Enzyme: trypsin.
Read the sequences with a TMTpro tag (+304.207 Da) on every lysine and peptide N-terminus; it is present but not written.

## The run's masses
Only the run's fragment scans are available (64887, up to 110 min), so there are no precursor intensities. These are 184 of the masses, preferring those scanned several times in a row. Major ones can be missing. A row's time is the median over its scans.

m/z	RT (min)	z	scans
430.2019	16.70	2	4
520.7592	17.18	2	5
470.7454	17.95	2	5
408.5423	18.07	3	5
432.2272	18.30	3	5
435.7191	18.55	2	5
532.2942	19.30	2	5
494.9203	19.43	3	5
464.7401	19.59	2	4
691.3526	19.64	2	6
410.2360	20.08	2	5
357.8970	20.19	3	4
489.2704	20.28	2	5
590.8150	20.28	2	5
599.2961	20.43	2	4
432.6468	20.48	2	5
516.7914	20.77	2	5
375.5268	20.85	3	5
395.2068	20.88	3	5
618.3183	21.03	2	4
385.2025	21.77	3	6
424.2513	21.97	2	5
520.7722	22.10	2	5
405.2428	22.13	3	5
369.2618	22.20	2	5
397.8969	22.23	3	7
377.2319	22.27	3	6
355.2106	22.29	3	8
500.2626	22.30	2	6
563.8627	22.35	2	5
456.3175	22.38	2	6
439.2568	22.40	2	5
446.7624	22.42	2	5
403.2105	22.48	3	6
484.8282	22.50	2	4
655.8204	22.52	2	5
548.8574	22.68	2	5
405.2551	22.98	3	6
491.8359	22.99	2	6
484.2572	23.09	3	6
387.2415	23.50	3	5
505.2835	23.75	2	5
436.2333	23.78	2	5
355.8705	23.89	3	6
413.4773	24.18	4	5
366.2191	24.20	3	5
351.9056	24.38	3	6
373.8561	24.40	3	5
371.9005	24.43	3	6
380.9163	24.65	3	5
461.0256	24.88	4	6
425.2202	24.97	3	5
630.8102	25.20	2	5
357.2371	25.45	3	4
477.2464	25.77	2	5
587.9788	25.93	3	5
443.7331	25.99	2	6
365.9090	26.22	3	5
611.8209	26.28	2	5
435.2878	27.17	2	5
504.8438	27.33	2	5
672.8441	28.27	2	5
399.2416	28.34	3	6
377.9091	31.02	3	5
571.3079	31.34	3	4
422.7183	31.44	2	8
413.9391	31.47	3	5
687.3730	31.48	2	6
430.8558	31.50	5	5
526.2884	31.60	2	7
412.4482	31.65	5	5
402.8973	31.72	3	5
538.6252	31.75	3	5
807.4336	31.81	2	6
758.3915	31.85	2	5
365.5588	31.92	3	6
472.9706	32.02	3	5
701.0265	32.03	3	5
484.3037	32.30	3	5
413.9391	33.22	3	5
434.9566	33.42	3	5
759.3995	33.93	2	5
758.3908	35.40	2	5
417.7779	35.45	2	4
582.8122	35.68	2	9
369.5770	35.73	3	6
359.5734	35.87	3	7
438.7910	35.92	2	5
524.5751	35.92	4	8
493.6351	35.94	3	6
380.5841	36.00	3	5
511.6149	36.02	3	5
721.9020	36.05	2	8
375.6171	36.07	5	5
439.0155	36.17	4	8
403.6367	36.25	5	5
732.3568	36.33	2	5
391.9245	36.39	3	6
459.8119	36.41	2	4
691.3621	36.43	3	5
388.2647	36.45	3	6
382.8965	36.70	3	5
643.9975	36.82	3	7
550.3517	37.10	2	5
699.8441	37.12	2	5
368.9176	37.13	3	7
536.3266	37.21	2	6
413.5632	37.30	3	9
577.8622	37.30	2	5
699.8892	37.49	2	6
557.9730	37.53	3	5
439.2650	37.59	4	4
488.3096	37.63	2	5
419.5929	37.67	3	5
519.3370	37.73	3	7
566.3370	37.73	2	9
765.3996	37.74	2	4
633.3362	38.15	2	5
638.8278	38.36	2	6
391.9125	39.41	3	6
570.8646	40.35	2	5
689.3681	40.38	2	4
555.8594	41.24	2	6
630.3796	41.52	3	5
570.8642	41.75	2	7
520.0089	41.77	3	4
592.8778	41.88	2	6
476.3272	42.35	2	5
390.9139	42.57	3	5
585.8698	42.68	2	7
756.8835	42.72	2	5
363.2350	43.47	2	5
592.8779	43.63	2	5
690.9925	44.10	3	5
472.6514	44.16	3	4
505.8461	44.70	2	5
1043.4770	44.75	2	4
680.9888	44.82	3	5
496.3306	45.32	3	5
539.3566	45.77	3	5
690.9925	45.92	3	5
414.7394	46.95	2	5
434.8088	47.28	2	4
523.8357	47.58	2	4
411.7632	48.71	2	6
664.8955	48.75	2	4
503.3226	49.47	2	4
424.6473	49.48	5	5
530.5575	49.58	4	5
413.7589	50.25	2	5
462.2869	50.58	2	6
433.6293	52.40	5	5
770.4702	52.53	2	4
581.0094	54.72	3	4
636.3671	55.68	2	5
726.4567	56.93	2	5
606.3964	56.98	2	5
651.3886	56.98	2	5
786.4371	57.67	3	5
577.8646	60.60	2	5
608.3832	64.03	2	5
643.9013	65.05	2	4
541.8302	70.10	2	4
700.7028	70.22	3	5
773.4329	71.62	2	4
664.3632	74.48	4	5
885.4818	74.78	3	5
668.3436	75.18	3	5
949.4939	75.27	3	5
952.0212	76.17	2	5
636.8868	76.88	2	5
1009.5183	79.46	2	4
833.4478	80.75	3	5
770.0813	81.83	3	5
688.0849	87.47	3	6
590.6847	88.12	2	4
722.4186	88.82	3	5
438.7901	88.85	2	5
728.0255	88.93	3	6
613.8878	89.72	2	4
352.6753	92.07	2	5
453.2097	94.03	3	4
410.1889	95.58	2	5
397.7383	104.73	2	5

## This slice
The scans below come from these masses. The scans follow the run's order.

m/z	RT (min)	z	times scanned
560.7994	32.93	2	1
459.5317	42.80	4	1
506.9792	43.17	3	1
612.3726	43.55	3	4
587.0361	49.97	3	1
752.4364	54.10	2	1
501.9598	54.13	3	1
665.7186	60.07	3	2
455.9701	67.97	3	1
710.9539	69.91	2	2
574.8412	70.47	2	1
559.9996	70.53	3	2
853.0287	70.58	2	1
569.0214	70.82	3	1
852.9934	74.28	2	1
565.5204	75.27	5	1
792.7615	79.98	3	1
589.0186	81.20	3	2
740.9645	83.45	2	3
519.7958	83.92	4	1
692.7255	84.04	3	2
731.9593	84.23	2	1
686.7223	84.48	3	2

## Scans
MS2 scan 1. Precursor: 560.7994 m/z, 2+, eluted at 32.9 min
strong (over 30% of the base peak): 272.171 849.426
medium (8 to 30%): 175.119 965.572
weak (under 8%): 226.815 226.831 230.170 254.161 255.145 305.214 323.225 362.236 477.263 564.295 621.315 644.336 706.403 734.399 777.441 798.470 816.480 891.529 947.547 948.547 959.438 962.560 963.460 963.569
Likeliest peptide: GDSGIDPR
Match probability: 0.99
Annotated peaks: 272.171 = y2, 849.426 = b6, 175.119 = y1, 255.145 = y2-NH3, 477.263 = b2, 621.315 = b4, 734.399 = b5, 254.161 = y2-H2O, 706.403 = a5, 305.214 = cleaved tag, 644.336 = y6, 564.295 = b3, 362.236 = b1

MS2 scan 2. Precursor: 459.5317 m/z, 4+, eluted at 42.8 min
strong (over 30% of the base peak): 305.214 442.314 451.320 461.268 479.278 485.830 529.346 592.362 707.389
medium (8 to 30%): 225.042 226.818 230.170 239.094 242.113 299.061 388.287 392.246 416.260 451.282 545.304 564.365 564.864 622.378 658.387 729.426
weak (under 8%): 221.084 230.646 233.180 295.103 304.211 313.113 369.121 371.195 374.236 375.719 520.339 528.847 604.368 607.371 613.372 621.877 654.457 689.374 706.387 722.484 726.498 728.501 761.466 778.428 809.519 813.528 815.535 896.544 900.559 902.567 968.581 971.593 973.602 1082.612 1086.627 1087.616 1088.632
Likeliest peptide: SSLDASSKK
Match probability: 0.99
Annotated peaks: 479.278 = b2, 707.389 = b4, 529.346 = y4(2+), 451.320 = y1, 485.830 = y3(2+), 461.268 = b2-H2O, 592.362 = b3, 442.314 = y2(2+), 305.214 = cleaved tag, 564.864 = y5(2+), 392.246 = b1, 622.378 = y6(2+), 451.282 = a2, 564.365 = a3, 778.428 = b5, 520.339 = y4-H2O(2+), 613.372 = y6-H2O(2+), 607.371 = internal SSK, 689.374 = b4-H2O

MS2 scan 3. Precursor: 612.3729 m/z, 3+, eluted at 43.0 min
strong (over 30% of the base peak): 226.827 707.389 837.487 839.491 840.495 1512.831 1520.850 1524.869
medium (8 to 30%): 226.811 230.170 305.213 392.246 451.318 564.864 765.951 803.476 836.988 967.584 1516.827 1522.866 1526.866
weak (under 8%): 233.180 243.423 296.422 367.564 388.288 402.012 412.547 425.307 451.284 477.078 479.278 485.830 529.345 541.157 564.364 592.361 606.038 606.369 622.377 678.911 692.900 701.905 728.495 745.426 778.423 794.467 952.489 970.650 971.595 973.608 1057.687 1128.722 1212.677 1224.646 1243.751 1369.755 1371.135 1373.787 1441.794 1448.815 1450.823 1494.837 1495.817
Same neutral mass as scan 2, in a different charge state and at about the same time. The peaks in common include that scan's b3, b4, b5, y1, y3(2+), y4(2+), y5(2+) and y6(2+).
Likeliest peptide: SSLDASSKK
Match probability: 0.99
Annotated peaks: 707.389 = b4, 564.864 = y5(2+), 451.318 = y1, 392.246 = b1, 305.213 = cleaved tag, 1057.687 = y4, 606.369 = prec-H2O(3+), 1243.751 = y6, 479.278 = b2, 778.423 = b5, 692.900 = b8(2+), 564.364 = a3, 592.361 = b3, 622.377 = y6(2+), 529.345 = y4(2+), 485.830 = y3(2+), 451.284 = a2, 1128.722 = y5, 970.650 = y3, 952.489 = b7

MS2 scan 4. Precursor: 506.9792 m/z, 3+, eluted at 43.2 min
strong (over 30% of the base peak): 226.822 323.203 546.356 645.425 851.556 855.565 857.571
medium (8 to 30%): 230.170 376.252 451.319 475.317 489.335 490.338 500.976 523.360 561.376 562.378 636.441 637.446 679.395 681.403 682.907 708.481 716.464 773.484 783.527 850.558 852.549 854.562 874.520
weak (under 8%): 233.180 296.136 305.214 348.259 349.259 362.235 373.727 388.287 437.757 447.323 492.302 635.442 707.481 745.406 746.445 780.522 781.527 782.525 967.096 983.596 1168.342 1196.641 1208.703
Likeliest peptide: GIAVAGTHGK
Match probability: 0.99
Annotated peaks: 546.356 = b3, 323.203 = y3(2+), 645.425 = b4, 451.319 = y1, 773.484 = b6, 475.317 = b2, 716.464 = b5, 500.976 = prec-H2O(3+), 437.757 = y6(2+), 362.235 = b1, 305.214 = cleaved tag, 373.727 = y4(2+), 447.323 = a2, 746.445 = y4, 296.136 = internal GTH

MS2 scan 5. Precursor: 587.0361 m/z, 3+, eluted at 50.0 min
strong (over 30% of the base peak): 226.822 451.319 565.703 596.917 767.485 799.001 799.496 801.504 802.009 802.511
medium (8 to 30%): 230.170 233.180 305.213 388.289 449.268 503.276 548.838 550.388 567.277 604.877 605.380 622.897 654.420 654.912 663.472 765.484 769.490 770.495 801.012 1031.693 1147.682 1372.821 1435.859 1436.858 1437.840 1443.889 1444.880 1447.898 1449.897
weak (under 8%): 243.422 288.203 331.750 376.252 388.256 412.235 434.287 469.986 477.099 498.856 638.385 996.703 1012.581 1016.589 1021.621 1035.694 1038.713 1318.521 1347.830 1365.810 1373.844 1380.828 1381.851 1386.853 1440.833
Likeliest peptide: M[Oxidation]DPVIKK
Match probability: 0.90
Annotated peaks: 565.703 = prec-CH4SO(3+), 596.917 = y5(2+), 451.319 = y1, 503.276 = b2-CH4SO, 305.213 = cleaved tag, 567.277 = b2, 498.856 = y3(2+), 996.703 = y3

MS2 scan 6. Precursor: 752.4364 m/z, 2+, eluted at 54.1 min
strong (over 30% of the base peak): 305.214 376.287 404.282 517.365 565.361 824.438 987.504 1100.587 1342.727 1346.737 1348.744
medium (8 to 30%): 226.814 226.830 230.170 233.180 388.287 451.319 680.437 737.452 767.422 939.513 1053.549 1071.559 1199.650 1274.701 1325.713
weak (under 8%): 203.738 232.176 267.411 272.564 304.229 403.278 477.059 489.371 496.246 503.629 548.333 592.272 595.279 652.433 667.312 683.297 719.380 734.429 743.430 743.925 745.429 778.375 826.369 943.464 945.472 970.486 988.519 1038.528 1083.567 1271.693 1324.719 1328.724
Likeliest peptide: VLYGSDNK
Match probability: 0.99
Annotated peaks: 404.282 = b1, 517.365 = b2, 1100.587 = y7, 824.438 = y5, 565.361 = y2, 987.504 = y6, 305.214 = cleaved tag, 376.287 = a1, 939.513 = b6, 451.319 = y1, 767.422 = y4, 737.452 = b4, 1053.549 = b7, 743.925 = prec-NH3(2+), 652.433 = a3, 743.430 = prec-H2O(2+), 1083.567 = y7-NH3, 548.333 = y2-NH3, 489.371 = a2, 970.486 = y6-NH3

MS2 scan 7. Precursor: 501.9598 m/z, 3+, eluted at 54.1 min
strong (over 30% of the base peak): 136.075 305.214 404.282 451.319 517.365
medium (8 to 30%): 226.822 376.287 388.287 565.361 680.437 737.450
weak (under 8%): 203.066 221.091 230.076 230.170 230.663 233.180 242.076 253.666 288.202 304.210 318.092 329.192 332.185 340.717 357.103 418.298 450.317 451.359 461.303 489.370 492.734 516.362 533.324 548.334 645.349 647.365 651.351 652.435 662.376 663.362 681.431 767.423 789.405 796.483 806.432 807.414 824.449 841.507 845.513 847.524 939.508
Same neutral mass as scan 6, in a different charge state and at about the same time. Recurring here: that scan's b1, b2, b4, b6, y1, y2 and y4.
Likeliest peptide: VLYGSDNK
Match probability: 0.99
Annotated peaks: 517.365 = b2, 404.282 = b1, 136.075 = imm Y, 451.319 = y1, 305.214 = cleaved tag, 565.361 = y2, 737.450 = b4, 376.287 = a1, 548.334 = y2-NH3, 652.435 = a3, 203.066 = internal SD, 489.370 = a2, 663.362 = y3-NH3, 221.091 = internal YG, 807.414 = y5-NH3, 939.508 = b6, 767.423 = y4, 806.432 = y5-H2O, 230.076 = internal DN, 332.185 = y3-NH3(2+), 662.376 = y3-H2O

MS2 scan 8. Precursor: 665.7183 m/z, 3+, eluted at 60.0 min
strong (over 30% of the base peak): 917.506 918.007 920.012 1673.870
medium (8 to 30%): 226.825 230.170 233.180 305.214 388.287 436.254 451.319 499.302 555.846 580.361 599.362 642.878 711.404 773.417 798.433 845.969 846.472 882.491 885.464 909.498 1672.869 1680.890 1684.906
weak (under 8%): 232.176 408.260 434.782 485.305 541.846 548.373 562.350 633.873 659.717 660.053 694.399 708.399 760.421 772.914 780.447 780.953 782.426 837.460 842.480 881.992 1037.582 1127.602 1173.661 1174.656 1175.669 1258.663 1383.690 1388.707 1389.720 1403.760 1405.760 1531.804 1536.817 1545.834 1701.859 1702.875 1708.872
Likeliest peptide: MKELSSMEK
Match probability: 0.99
Annotated peaks: 451.319 = y1, 499.302 = b3(2+), 885.464 = y5, 305.214 = cleaved tag, 798.433 = y4, 555.846 = b4(2+), 580.361 = y2, 436.254 = b1, 599.362 = b5(2+), 773.417 = b8(2+) iso1, 642.878 = b6(2+), 711.404 = y3, 772.914 = b8(2+), 1127.602 = y7, 708.399 = b7(2+), 780.953 = y8(2+) iso1, 780.447 = y8(2+), 434.782 = b2(2+), 660.053 = prec-H2O(3+) iso1, 659.717 = prec-H2O(3+), 408.260 = a1, 562.350 = y2-H2O, 633.873 = b6-H2O(2+)

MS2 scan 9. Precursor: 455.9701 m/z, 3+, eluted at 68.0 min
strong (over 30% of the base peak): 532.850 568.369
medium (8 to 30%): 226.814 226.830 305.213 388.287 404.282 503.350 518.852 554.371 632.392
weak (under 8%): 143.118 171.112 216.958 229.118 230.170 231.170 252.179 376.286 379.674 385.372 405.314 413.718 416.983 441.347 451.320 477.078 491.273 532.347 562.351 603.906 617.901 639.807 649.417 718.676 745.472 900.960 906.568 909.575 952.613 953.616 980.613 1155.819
Likeliest peptide: VVEKAVL
Match probability: 0.99
Annotated peaks: 532.850 = b4(2+), 568.369 = b5(2+), 404.282 = b1, 503.350 = b2, 305.213 = cleaved tag, 632.392 = b3, 617.901 = b6(2+), 562.351 = internal EK, 231.170 = y2, 376.286 = a1, 143.118 = internal AV-CO, 171.112 = internal AV, 229.118 = internal VE

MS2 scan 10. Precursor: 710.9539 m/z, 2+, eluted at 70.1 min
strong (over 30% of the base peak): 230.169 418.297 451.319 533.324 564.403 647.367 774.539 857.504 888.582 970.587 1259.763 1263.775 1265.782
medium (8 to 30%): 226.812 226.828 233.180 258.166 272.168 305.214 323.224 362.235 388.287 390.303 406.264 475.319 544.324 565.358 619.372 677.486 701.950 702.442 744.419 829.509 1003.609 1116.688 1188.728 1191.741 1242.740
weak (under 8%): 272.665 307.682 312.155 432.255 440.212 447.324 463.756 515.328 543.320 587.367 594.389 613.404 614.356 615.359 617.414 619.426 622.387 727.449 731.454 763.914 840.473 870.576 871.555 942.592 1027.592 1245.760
Likeliest peptide: LDNPILK
Match probability: 0.99
Annotated peaks: 533.324 = b2, 647.367 = b3, 774.539 = y4, 451.319 = y1, 564.403 = y2, 857.504 = b5, 888.582 = y5, 970.587 = b6, 418.297 = b1, 305.214 = cleaved tag, 744.419 = b4, 1003.609 = y6, 390.303 = a1, 702.442 = prec-NH3(2+), 829.509 = a5, 619.372 = a3, 677.486 = y3, 701.950 = prec-H2O(2+), 942.592 = a6, 871.555 = y5-NH3, 440.212 = internal DNPI, 840.473 = b5-NH3

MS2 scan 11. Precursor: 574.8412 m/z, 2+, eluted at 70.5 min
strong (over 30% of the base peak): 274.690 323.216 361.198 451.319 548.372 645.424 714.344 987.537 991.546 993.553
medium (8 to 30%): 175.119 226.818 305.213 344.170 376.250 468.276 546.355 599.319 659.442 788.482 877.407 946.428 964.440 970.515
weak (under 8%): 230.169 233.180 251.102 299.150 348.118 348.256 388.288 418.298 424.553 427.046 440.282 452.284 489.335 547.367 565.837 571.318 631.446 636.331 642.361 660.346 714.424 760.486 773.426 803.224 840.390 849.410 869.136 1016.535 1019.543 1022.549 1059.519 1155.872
Likeliest peptide: ALGLEWR
Match probability: 0.99
Annotated peaks: 361.198 = y2, 788.482 = b5, 175.119 = y1, 659.442 = b4, 546.355 = b3, 376.250 = b1, 305.213 = cleaved tag, 344.170 = y2-NH3, 489.335 = b2, 773.426 = y6, 660.346 = y5, 760.486 = a5, 631.446 = a4, 348.256 = a1, 565.837 = prec-H2O(2+)
Likely co-fragmented peptide: YMDYSLPPK [z=3] - 451.319 = y1, 548.372 = y2, 599.319 = b2, 645.424 = y3, 714.344 = b3, 877.407 = b4, 964.440 = b5

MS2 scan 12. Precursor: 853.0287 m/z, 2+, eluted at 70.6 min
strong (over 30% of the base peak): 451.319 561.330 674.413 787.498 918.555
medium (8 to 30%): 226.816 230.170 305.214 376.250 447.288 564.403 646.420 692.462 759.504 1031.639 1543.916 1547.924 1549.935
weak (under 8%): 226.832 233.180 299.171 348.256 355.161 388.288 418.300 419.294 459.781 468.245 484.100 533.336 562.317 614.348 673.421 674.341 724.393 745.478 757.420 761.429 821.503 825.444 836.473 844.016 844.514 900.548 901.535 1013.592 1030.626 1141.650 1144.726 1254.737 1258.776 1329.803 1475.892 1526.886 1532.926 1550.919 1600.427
Likeliest peptide: AANLLPEQIK
Match probability: 0.99
Annotated peaks: 918.555 = y5, 787.498 = b5, 674.413 = b4, 451.319 = y1, 561.330 = b3, 376.250 = b1, 564.403 = y2, 447.288 = b2, 1031.639 = y6, 646.420 = a4, 692.462 = y3, 759.504 = a5, 305.214 = cleaved tag, 1141.650 = b8, 1013.592 = b7, 355.161 = internal PEQ, 844.514 = prec-NH3(2+), 1144.726 = y7, 348.256 = a1, 1254.737 = b9, 844.016 = prec-H2O(2+), 1258.776 = y8, 419.294 = a2, 1329.803 = y9, 900.548 = y5-H2O, 468.245 = internal LPEQ, 901.535 = y5-NH3, 821.503 = y4, 459.781 = y5(2+), 533.336 = a3, 299.171 = internal ANL

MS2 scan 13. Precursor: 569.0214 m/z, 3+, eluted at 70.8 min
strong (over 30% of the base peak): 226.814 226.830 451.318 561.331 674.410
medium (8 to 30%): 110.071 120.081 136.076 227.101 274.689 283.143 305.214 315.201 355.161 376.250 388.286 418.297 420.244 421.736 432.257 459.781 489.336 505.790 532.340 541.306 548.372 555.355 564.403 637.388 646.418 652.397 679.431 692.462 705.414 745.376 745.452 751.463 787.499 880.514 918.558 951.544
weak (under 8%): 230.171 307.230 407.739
The same neutral mass as scan 12, at another charge and at about the same time. Shared peaks include that scan's b3, b4, b5, y1, y2, y3, y5 and y5(2+).
Likeliest peptide: AANLLPEQIK
Match probability: 0.99
Annotated peaks: 451.318 = y1, 561.331 = b3, 674.410 = b4, 564.403 = y2, 787.499 = b5, 355.161 = internal PEQ, 918.558 = y5, 692.462 = y3, 376.250 = b1, 305.214 = cleaved tag, 459.781 = y5(2+), 646.418 = a4

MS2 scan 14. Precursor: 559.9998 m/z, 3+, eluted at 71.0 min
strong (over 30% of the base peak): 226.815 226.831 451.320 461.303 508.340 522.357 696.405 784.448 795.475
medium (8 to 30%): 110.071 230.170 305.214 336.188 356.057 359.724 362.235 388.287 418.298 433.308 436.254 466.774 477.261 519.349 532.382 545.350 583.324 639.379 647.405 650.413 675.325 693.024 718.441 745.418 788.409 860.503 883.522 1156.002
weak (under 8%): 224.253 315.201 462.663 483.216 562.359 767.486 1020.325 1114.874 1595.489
Likeliest peptide: DGPPLVVGMGK
Match probability: 0.98
Annotated peaks: 696.405 = y4, 451.320 = y1, 508.340 = y2, 784.448 = b5, 795.475 = y5, 305.214 = cleaved tag, 477.261 = b2, 883.522 = b6, 639.379 = y3, 433.308 = y1-H2O

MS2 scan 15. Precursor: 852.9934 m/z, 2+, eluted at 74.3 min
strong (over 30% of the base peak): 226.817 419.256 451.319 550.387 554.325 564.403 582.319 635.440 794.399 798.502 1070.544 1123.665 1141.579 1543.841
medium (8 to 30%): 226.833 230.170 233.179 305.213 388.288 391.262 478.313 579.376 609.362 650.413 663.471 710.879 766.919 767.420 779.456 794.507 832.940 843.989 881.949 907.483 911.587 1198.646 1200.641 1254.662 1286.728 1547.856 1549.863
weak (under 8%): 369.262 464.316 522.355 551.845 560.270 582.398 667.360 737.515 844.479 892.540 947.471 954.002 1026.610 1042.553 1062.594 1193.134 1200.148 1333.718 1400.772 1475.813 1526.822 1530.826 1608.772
Likeliest peptide: NYPDIYALK
Match probability: 0.99
Annotated peaks: 451.319 = y1, 419.256 = b1, 794.399 = b4, 582.319 = b2, 1123.665 = y7, 554.325 = a2, 564.403 = y2, 798.502 = y4, 635.440 = y3, 1141.579 = b7, 1070.544 = b6, 305.213 = cleaved tag, 911.587 = y5, 907.483 = b5, 1254.662 = b8, 1286.728 = y8, 843.989 = prec-H2O(2+), 391.262 = a1, 560.270 = internal PDIYA, 844.479 = prec-NH3(2+), 1042.553 = a6, 1026.610 = y6
Likely co-fragmented peptide: NQFRPLASDSLMIEAGAK [z=3] - 522.355 = y2, 579.376 = y3, 650.413 = y4, 779.456 = y5, 892.540 = y6, 1333.718 = b9

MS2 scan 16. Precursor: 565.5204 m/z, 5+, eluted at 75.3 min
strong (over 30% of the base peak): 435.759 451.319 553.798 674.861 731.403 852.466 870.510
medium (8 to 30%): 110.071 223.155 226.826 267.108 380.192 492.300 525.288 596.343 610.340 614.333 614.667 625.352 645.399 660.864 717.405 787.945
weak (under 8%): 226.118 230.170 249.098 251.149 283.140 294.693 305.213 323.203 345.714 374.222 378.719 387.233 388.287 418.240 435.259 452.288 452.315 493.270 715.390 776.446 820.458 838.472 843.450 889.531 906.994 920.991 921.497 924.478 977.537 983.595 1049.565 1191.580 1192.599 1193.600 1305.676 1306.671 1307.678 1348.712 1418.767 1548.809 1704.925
Likeliest peptide: AGTRFPDGLELIEHIPQGHK
Match probability: 0.99
Annotated peaks: 674.861 = b10(2+), 435.759 = y5(2+), 731.403 = b11(2+), 870.510 = y5, 553.798 = b8(2+), 451.319 = y1, 852.466 = b13(2+), 610.340 = b9(2+), 110.071 = imm H, 525.288 = b7(2+), 380.192 = internal IEH, 492.300 = y6(2+), 787.945 = b12(2+), 645.399 = y3, 267.108 = internal EH, 614.667 = b14(3+) iso1, 625.352 = y8(2+), 614.333 = b14(3+), 223.155 = internal HI-CO, 374.222 = y7(3+), 251.149 = internal HI, 323.203 = y3(2+), 294.693 = y2(2+), 249.098 = internal EH-H2O, 283.140 = internal PQG, 226.118 = internal PQ, 387.233 = y4(2+), 378.719 = y4-NH3(2+), 921.497 = b14(2+) iso1, 305.213 = cleaved tag, 345.714 = b4(2+), 920.991 = b14(2+), 1348.712 = b10, 820.458 = b5-NH3, 983.595 = y6, 1049.565 = b7, 977.537 = b15(2+)

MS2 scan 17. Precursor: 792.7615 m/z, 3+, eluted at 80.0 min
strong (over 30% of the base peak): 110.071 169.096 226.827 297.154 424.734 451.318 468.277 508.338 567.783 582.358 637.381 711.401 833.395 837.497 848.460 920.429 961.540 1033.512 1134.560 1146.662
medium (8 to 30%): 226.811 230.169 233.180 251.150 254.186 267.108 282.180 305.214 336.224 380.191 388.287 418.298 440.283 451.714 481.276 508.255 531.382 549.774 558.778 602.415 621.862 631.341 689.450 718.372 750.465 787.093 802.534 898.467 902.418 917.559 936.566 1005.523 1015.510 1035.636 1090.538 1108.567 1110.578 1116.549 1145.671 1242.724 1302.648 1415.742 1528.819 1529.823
Likeliest peptide: YYSDSLTPAILHEMK
Match probability: 0.99
Annotated peaks: 711.401 = y3, 582.358 = y2, 1134.560 = b7, 848.460 = y4, 451.318 = y1, 424.734 = y4(2+), 920.429 = b5, 1033.512 = b6, 833.395 = b4, 468.277 = b1, 961.540 = y5, 110.071 = imm H, 169.096 = internal PA, 1116.549 = b7-H2O, 631.341 = b2, 621.862 = y8(2+), 1242.724 = y8, 1302.648 = b9, 902.418 = b5-H2O, 282.180 = internal PAI, 718.372 = b3, 305.214 = cleaved tag, 1015.510 = b6-H2O, 267.108 = internal HE, 1415.742 = b10, 481.276 = y5(2+), 1529.823 = b11 iso1, 251.150 = internal LH, 1145.671 = y7, 1528.819 = b11, 380.191 = internal LHE, 1005.523 = a6, 440.283 = a1, 787.093 = prec-NH3(3+)
Likely co-fragmented peptide: LIASLDTQPAQVSIEGK [z=3] - 508.338 = y2, 531.382 = b2, 602.415 = b3, 637.381 = y3, 689.450 = b4, 750.465 = y4, 802.534 = b5, 837.497 = y5, 917.559 = b6, 936.566 = y6, 1146.662 = b8

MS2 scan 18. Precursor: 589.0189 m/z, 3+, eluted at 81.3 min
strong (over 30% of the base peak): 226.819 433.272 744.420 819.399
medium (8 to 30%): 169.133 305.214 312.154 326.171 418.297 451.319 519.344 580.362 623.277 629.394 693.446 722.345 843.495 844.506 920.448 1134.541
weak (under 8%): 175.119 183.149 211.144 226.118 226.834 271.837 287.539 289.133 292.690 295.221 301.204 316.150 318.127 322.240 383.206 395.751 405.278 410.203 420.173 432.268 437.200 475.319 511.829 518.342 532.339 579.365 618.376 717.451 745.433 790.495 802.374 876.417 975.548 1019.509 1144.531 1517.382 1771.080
Likeliest peptide: ITPLDMPIEK
Match probability: 0.50
Other candidates: LTPLDMPIEK [0.50]
Annotated peaks, taking the likeliest candidate: 844.506 = b5, 580.362 = y2, 519.344 = b2, 451.319 = y1, 418.297 = b1, 305.214 = cleaved tag, 693.446 = y3, 395.751 = y4(2+), 790.495 = y4, 975.548 = b6
Likely co-fragmented peptide: QPVDVTPVWMMR [z=3] - 175.119 = y1, 437.200 = y3, 623.277 = y4, 629.394 = b3, 722.345 = y5, 744.420 = b4, 819.399 = y6, 920.448 = y7, 1019.509 = y8, 1134.541 = y9

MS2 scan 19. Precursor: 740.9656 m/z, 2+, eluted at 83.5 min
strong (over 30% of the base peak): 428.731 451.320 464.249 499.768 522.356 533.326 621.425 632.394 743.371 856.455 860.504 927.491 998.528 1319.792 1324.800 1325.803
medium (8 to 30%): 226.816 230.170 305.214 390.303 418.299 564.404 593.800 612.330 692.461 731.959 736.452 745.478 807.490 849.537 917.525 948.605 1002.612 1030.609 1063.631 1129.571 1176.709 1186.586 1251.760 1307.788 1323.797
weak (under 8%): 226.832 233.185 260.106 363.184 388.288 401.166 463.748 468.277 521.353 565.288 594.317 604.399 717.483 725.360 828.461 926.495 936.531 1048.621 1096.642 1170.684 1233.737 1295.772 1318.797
Likeliest peptide: LDVLDGLK
Match probability: 0.99
Annotated peaks: 621.425 = y3, 451.320 = y1, 860.504 = b5, 533.326 = b2, 632.394 = b3, 736.452 = y4, 418.299 = b1, 745.478 = b4, 849.537 = y5, 1030.609 = b7, 305.214 = cleaved tag, 948.605 = y6, 917.525 = b6, 1063.631 = y7, 390.303 = a1, 564.404 = y2, 1002.612 = a7, 731.959 = prec-H2O(2+), 604.399 = a3, 717.483 = a4
Likely co-fragmented peptide: YGSMIAAMGVEDAVAK [z=3] - 522.356 = y2, 612.330 = b3, 692.461 = y4, 743.371 = b4, 807.490 = y5, 856.455 = b5, 927.491 = b6, 936.531 = y6, 998.528 = b7, 1129.571 = b8, 1186.586 = b9

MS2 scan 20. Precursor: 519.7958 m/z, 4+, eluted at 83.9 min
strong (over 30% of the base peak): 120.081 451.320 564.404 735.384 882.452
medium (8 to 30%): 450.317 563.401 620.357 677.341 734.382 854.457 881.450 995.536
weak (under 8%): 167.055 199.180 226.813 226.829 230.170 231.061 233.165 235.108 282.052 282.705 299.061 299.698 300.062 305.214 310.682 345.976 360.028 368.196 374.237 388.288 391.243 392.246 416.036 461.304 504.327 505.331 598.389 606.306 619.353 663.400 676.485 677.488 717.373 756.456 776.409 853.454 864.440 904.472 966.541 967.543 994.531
Likeliest peptide: EGDAVQLVGFGTFK
Match probability: 0.99
Annotated peaks: 451.320 = y1, 120.081 = imm F, 677.341 = b4, 606.306 = b3, 305.214 = cleaved tag, 598.389 = y2, 776.409 = b5, 904.472 = b6, 756.456 = y4, 299.698 = y2(2+)

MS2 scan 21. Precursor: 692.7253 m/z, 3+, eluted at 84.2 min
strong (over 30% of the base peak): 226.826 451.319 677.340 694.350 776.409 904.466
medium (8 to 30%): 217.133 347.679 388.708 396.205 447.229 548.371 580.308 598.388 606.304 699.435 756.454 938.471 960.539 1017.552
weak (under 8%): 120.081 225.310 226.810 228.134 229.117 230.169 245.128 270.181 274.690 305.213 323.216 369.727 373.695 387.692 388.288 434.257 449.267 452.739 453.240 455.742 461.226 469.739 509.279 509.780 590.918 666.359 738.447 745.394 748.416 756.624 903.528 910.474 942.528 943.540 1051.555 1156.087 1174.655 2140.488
The same neutral mass as scan 20, at another charge and at about the same time. Recurring here: scan 20's b3, b4, b5, b6, y1, y2 and y4.
Likeliest peptide: EGDAVQLVGFGTFK
Match probability: 0.99
Annotated peaks: 677.340 = b4, 904.466 = b6, 776.409 = b5, 451.319 = y1, 756.454 = y4, 598.388 = y2, 606.304 = b3, 960.539 = y6, 699.435 = y3, 1017.552 = b7, 120.081 = imm F, 369.727 = y4-H2O(2+), 228.134 = internal VQ, 903.528 = y5, 434.257 = b1, 305.213 = cleaved tag, 738.447 = y4-H2O, 943.540 = y6-H2O iso1, 942.528 = y6-H2O, 748.416 = a5, 270.181 = internal LVG

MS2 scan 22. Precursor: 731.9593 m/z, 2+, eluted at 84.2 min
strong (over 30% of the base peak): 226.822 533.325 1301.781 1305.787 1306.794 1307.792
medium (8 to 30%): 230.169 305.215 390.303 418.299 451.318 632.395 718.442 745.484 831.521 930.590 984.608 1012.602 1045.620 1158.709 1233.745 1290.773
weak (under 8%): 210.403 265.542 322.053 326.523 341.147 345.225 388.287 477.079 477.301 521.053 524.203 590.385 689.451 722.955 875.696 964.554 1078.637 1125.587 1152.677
Against scan 19, the neutral mass is about 18.01 Da lighter. Shared peaks include that scan's b1, b2, b3, b4 and y1. Shifted by that mass: scan 19's b7 to 1012.602, y4 to 718.442, y5 to 831.521, y6 to 930.590, y7 to 1045.620.
Likeliest peptide: LDVLD[Dehydrated]GLK
Match probability: 0.85
Other candidates: none of these [0.15]
Annotated peaks: 533.325 = b2, 1045.620 = y7, 930.590 = y6, 451.318 = y1, 831.521 = y5, 418.299 = b1, 718.442 = y4, 305.215 = cleaved tag, 984.608 = a7, 632.395 = b3, 1012.602 = b7, 745.484 = b4, 390.303 = a1, 722.955 = prec-H2O(2+)

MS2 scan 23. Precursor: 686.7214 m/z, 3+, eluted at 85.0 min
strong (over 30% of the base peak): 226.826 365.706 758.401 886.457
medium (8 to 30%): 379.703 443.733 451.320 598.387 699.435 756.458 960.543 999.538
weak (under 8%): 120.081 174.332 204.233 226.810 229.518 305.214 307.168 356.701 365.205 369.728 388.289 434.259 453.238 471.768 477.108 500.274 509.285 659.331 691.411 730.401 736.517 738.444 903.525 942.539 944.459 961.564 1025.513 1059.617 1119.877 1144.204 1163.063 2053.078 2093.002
Relative to scan 21, the neutral mass is about 18.01 Da lighter. The peaks in common include scan 21's b1, y1, y2, y3, y4, y5 and y6. Shifted by that mass: that scan's b4 to 659.331, b5 to 758.401, b6 to 886.457, b7 to 999.538.
Likeliest peptide: EGD[Dehydrated]AVQLVGFGTFK
Match probability: 0.85
Other candidates: none of these [0.15]
Annotated peaks: 886.457 = b6, 758.401 = b5, 451.320 = y1, 598.387 = y2, 960.543 = y6, 756.458 = y4, 999.538 = b7, 699.435 = y3, 730.401 = a5, 120.081 = imm F, 942.539 = y6-H2O, 659.331 = b4, 903.525 = y5, 369.728 = y4-H2O(2+), 1059.617 = y7, 434.259 = b1, 471.768 = y6-H2O(2+), 305.214 = cleaved tag, 738.444 = y4-H2O, 691.411 = y10-H2O(2+)

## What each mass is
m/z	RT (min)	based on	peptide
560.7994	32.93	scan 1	GDSGIDPR
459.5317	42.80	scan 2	SSLDASSKK
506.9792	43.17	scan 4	GIAVAGTHGK
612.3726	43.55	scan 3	SSLDASSKK
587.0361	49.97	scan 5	M[Oxidation]DPVIKK
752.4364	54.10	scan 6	VLYGSDNK
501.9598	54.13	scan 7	VLYGSDNK
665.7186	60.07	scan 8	MKELSSMEK
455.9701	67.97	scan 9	VVEKAVL
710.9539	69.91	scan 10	LDNPILK
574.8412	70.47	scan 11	ALGLEWR
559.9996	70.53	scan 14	DGPPLVVGMGK
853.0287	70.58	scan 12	AANLLPEQIK
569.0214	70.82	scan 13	AANLLPEQIK
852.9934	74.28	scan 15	NYPDIYALK
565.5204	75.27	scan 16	AGTRFPDGLELIEHIPQGHK
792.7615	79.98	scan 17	YYSDSLTPAILHEMK
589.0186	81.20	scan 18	ITPLDMPIEK (I or L uncertain)
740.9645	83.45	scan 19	LDVLDGLK
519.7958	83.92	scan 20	EGDAVQLVGFGTFK
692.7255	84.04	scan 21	EGDAVQLVGFGTFK
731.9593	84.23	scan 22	LDVLD[Dehydrated]GLK
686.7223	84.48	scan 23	EGD[Dehydrated]AVQLVGFGTFK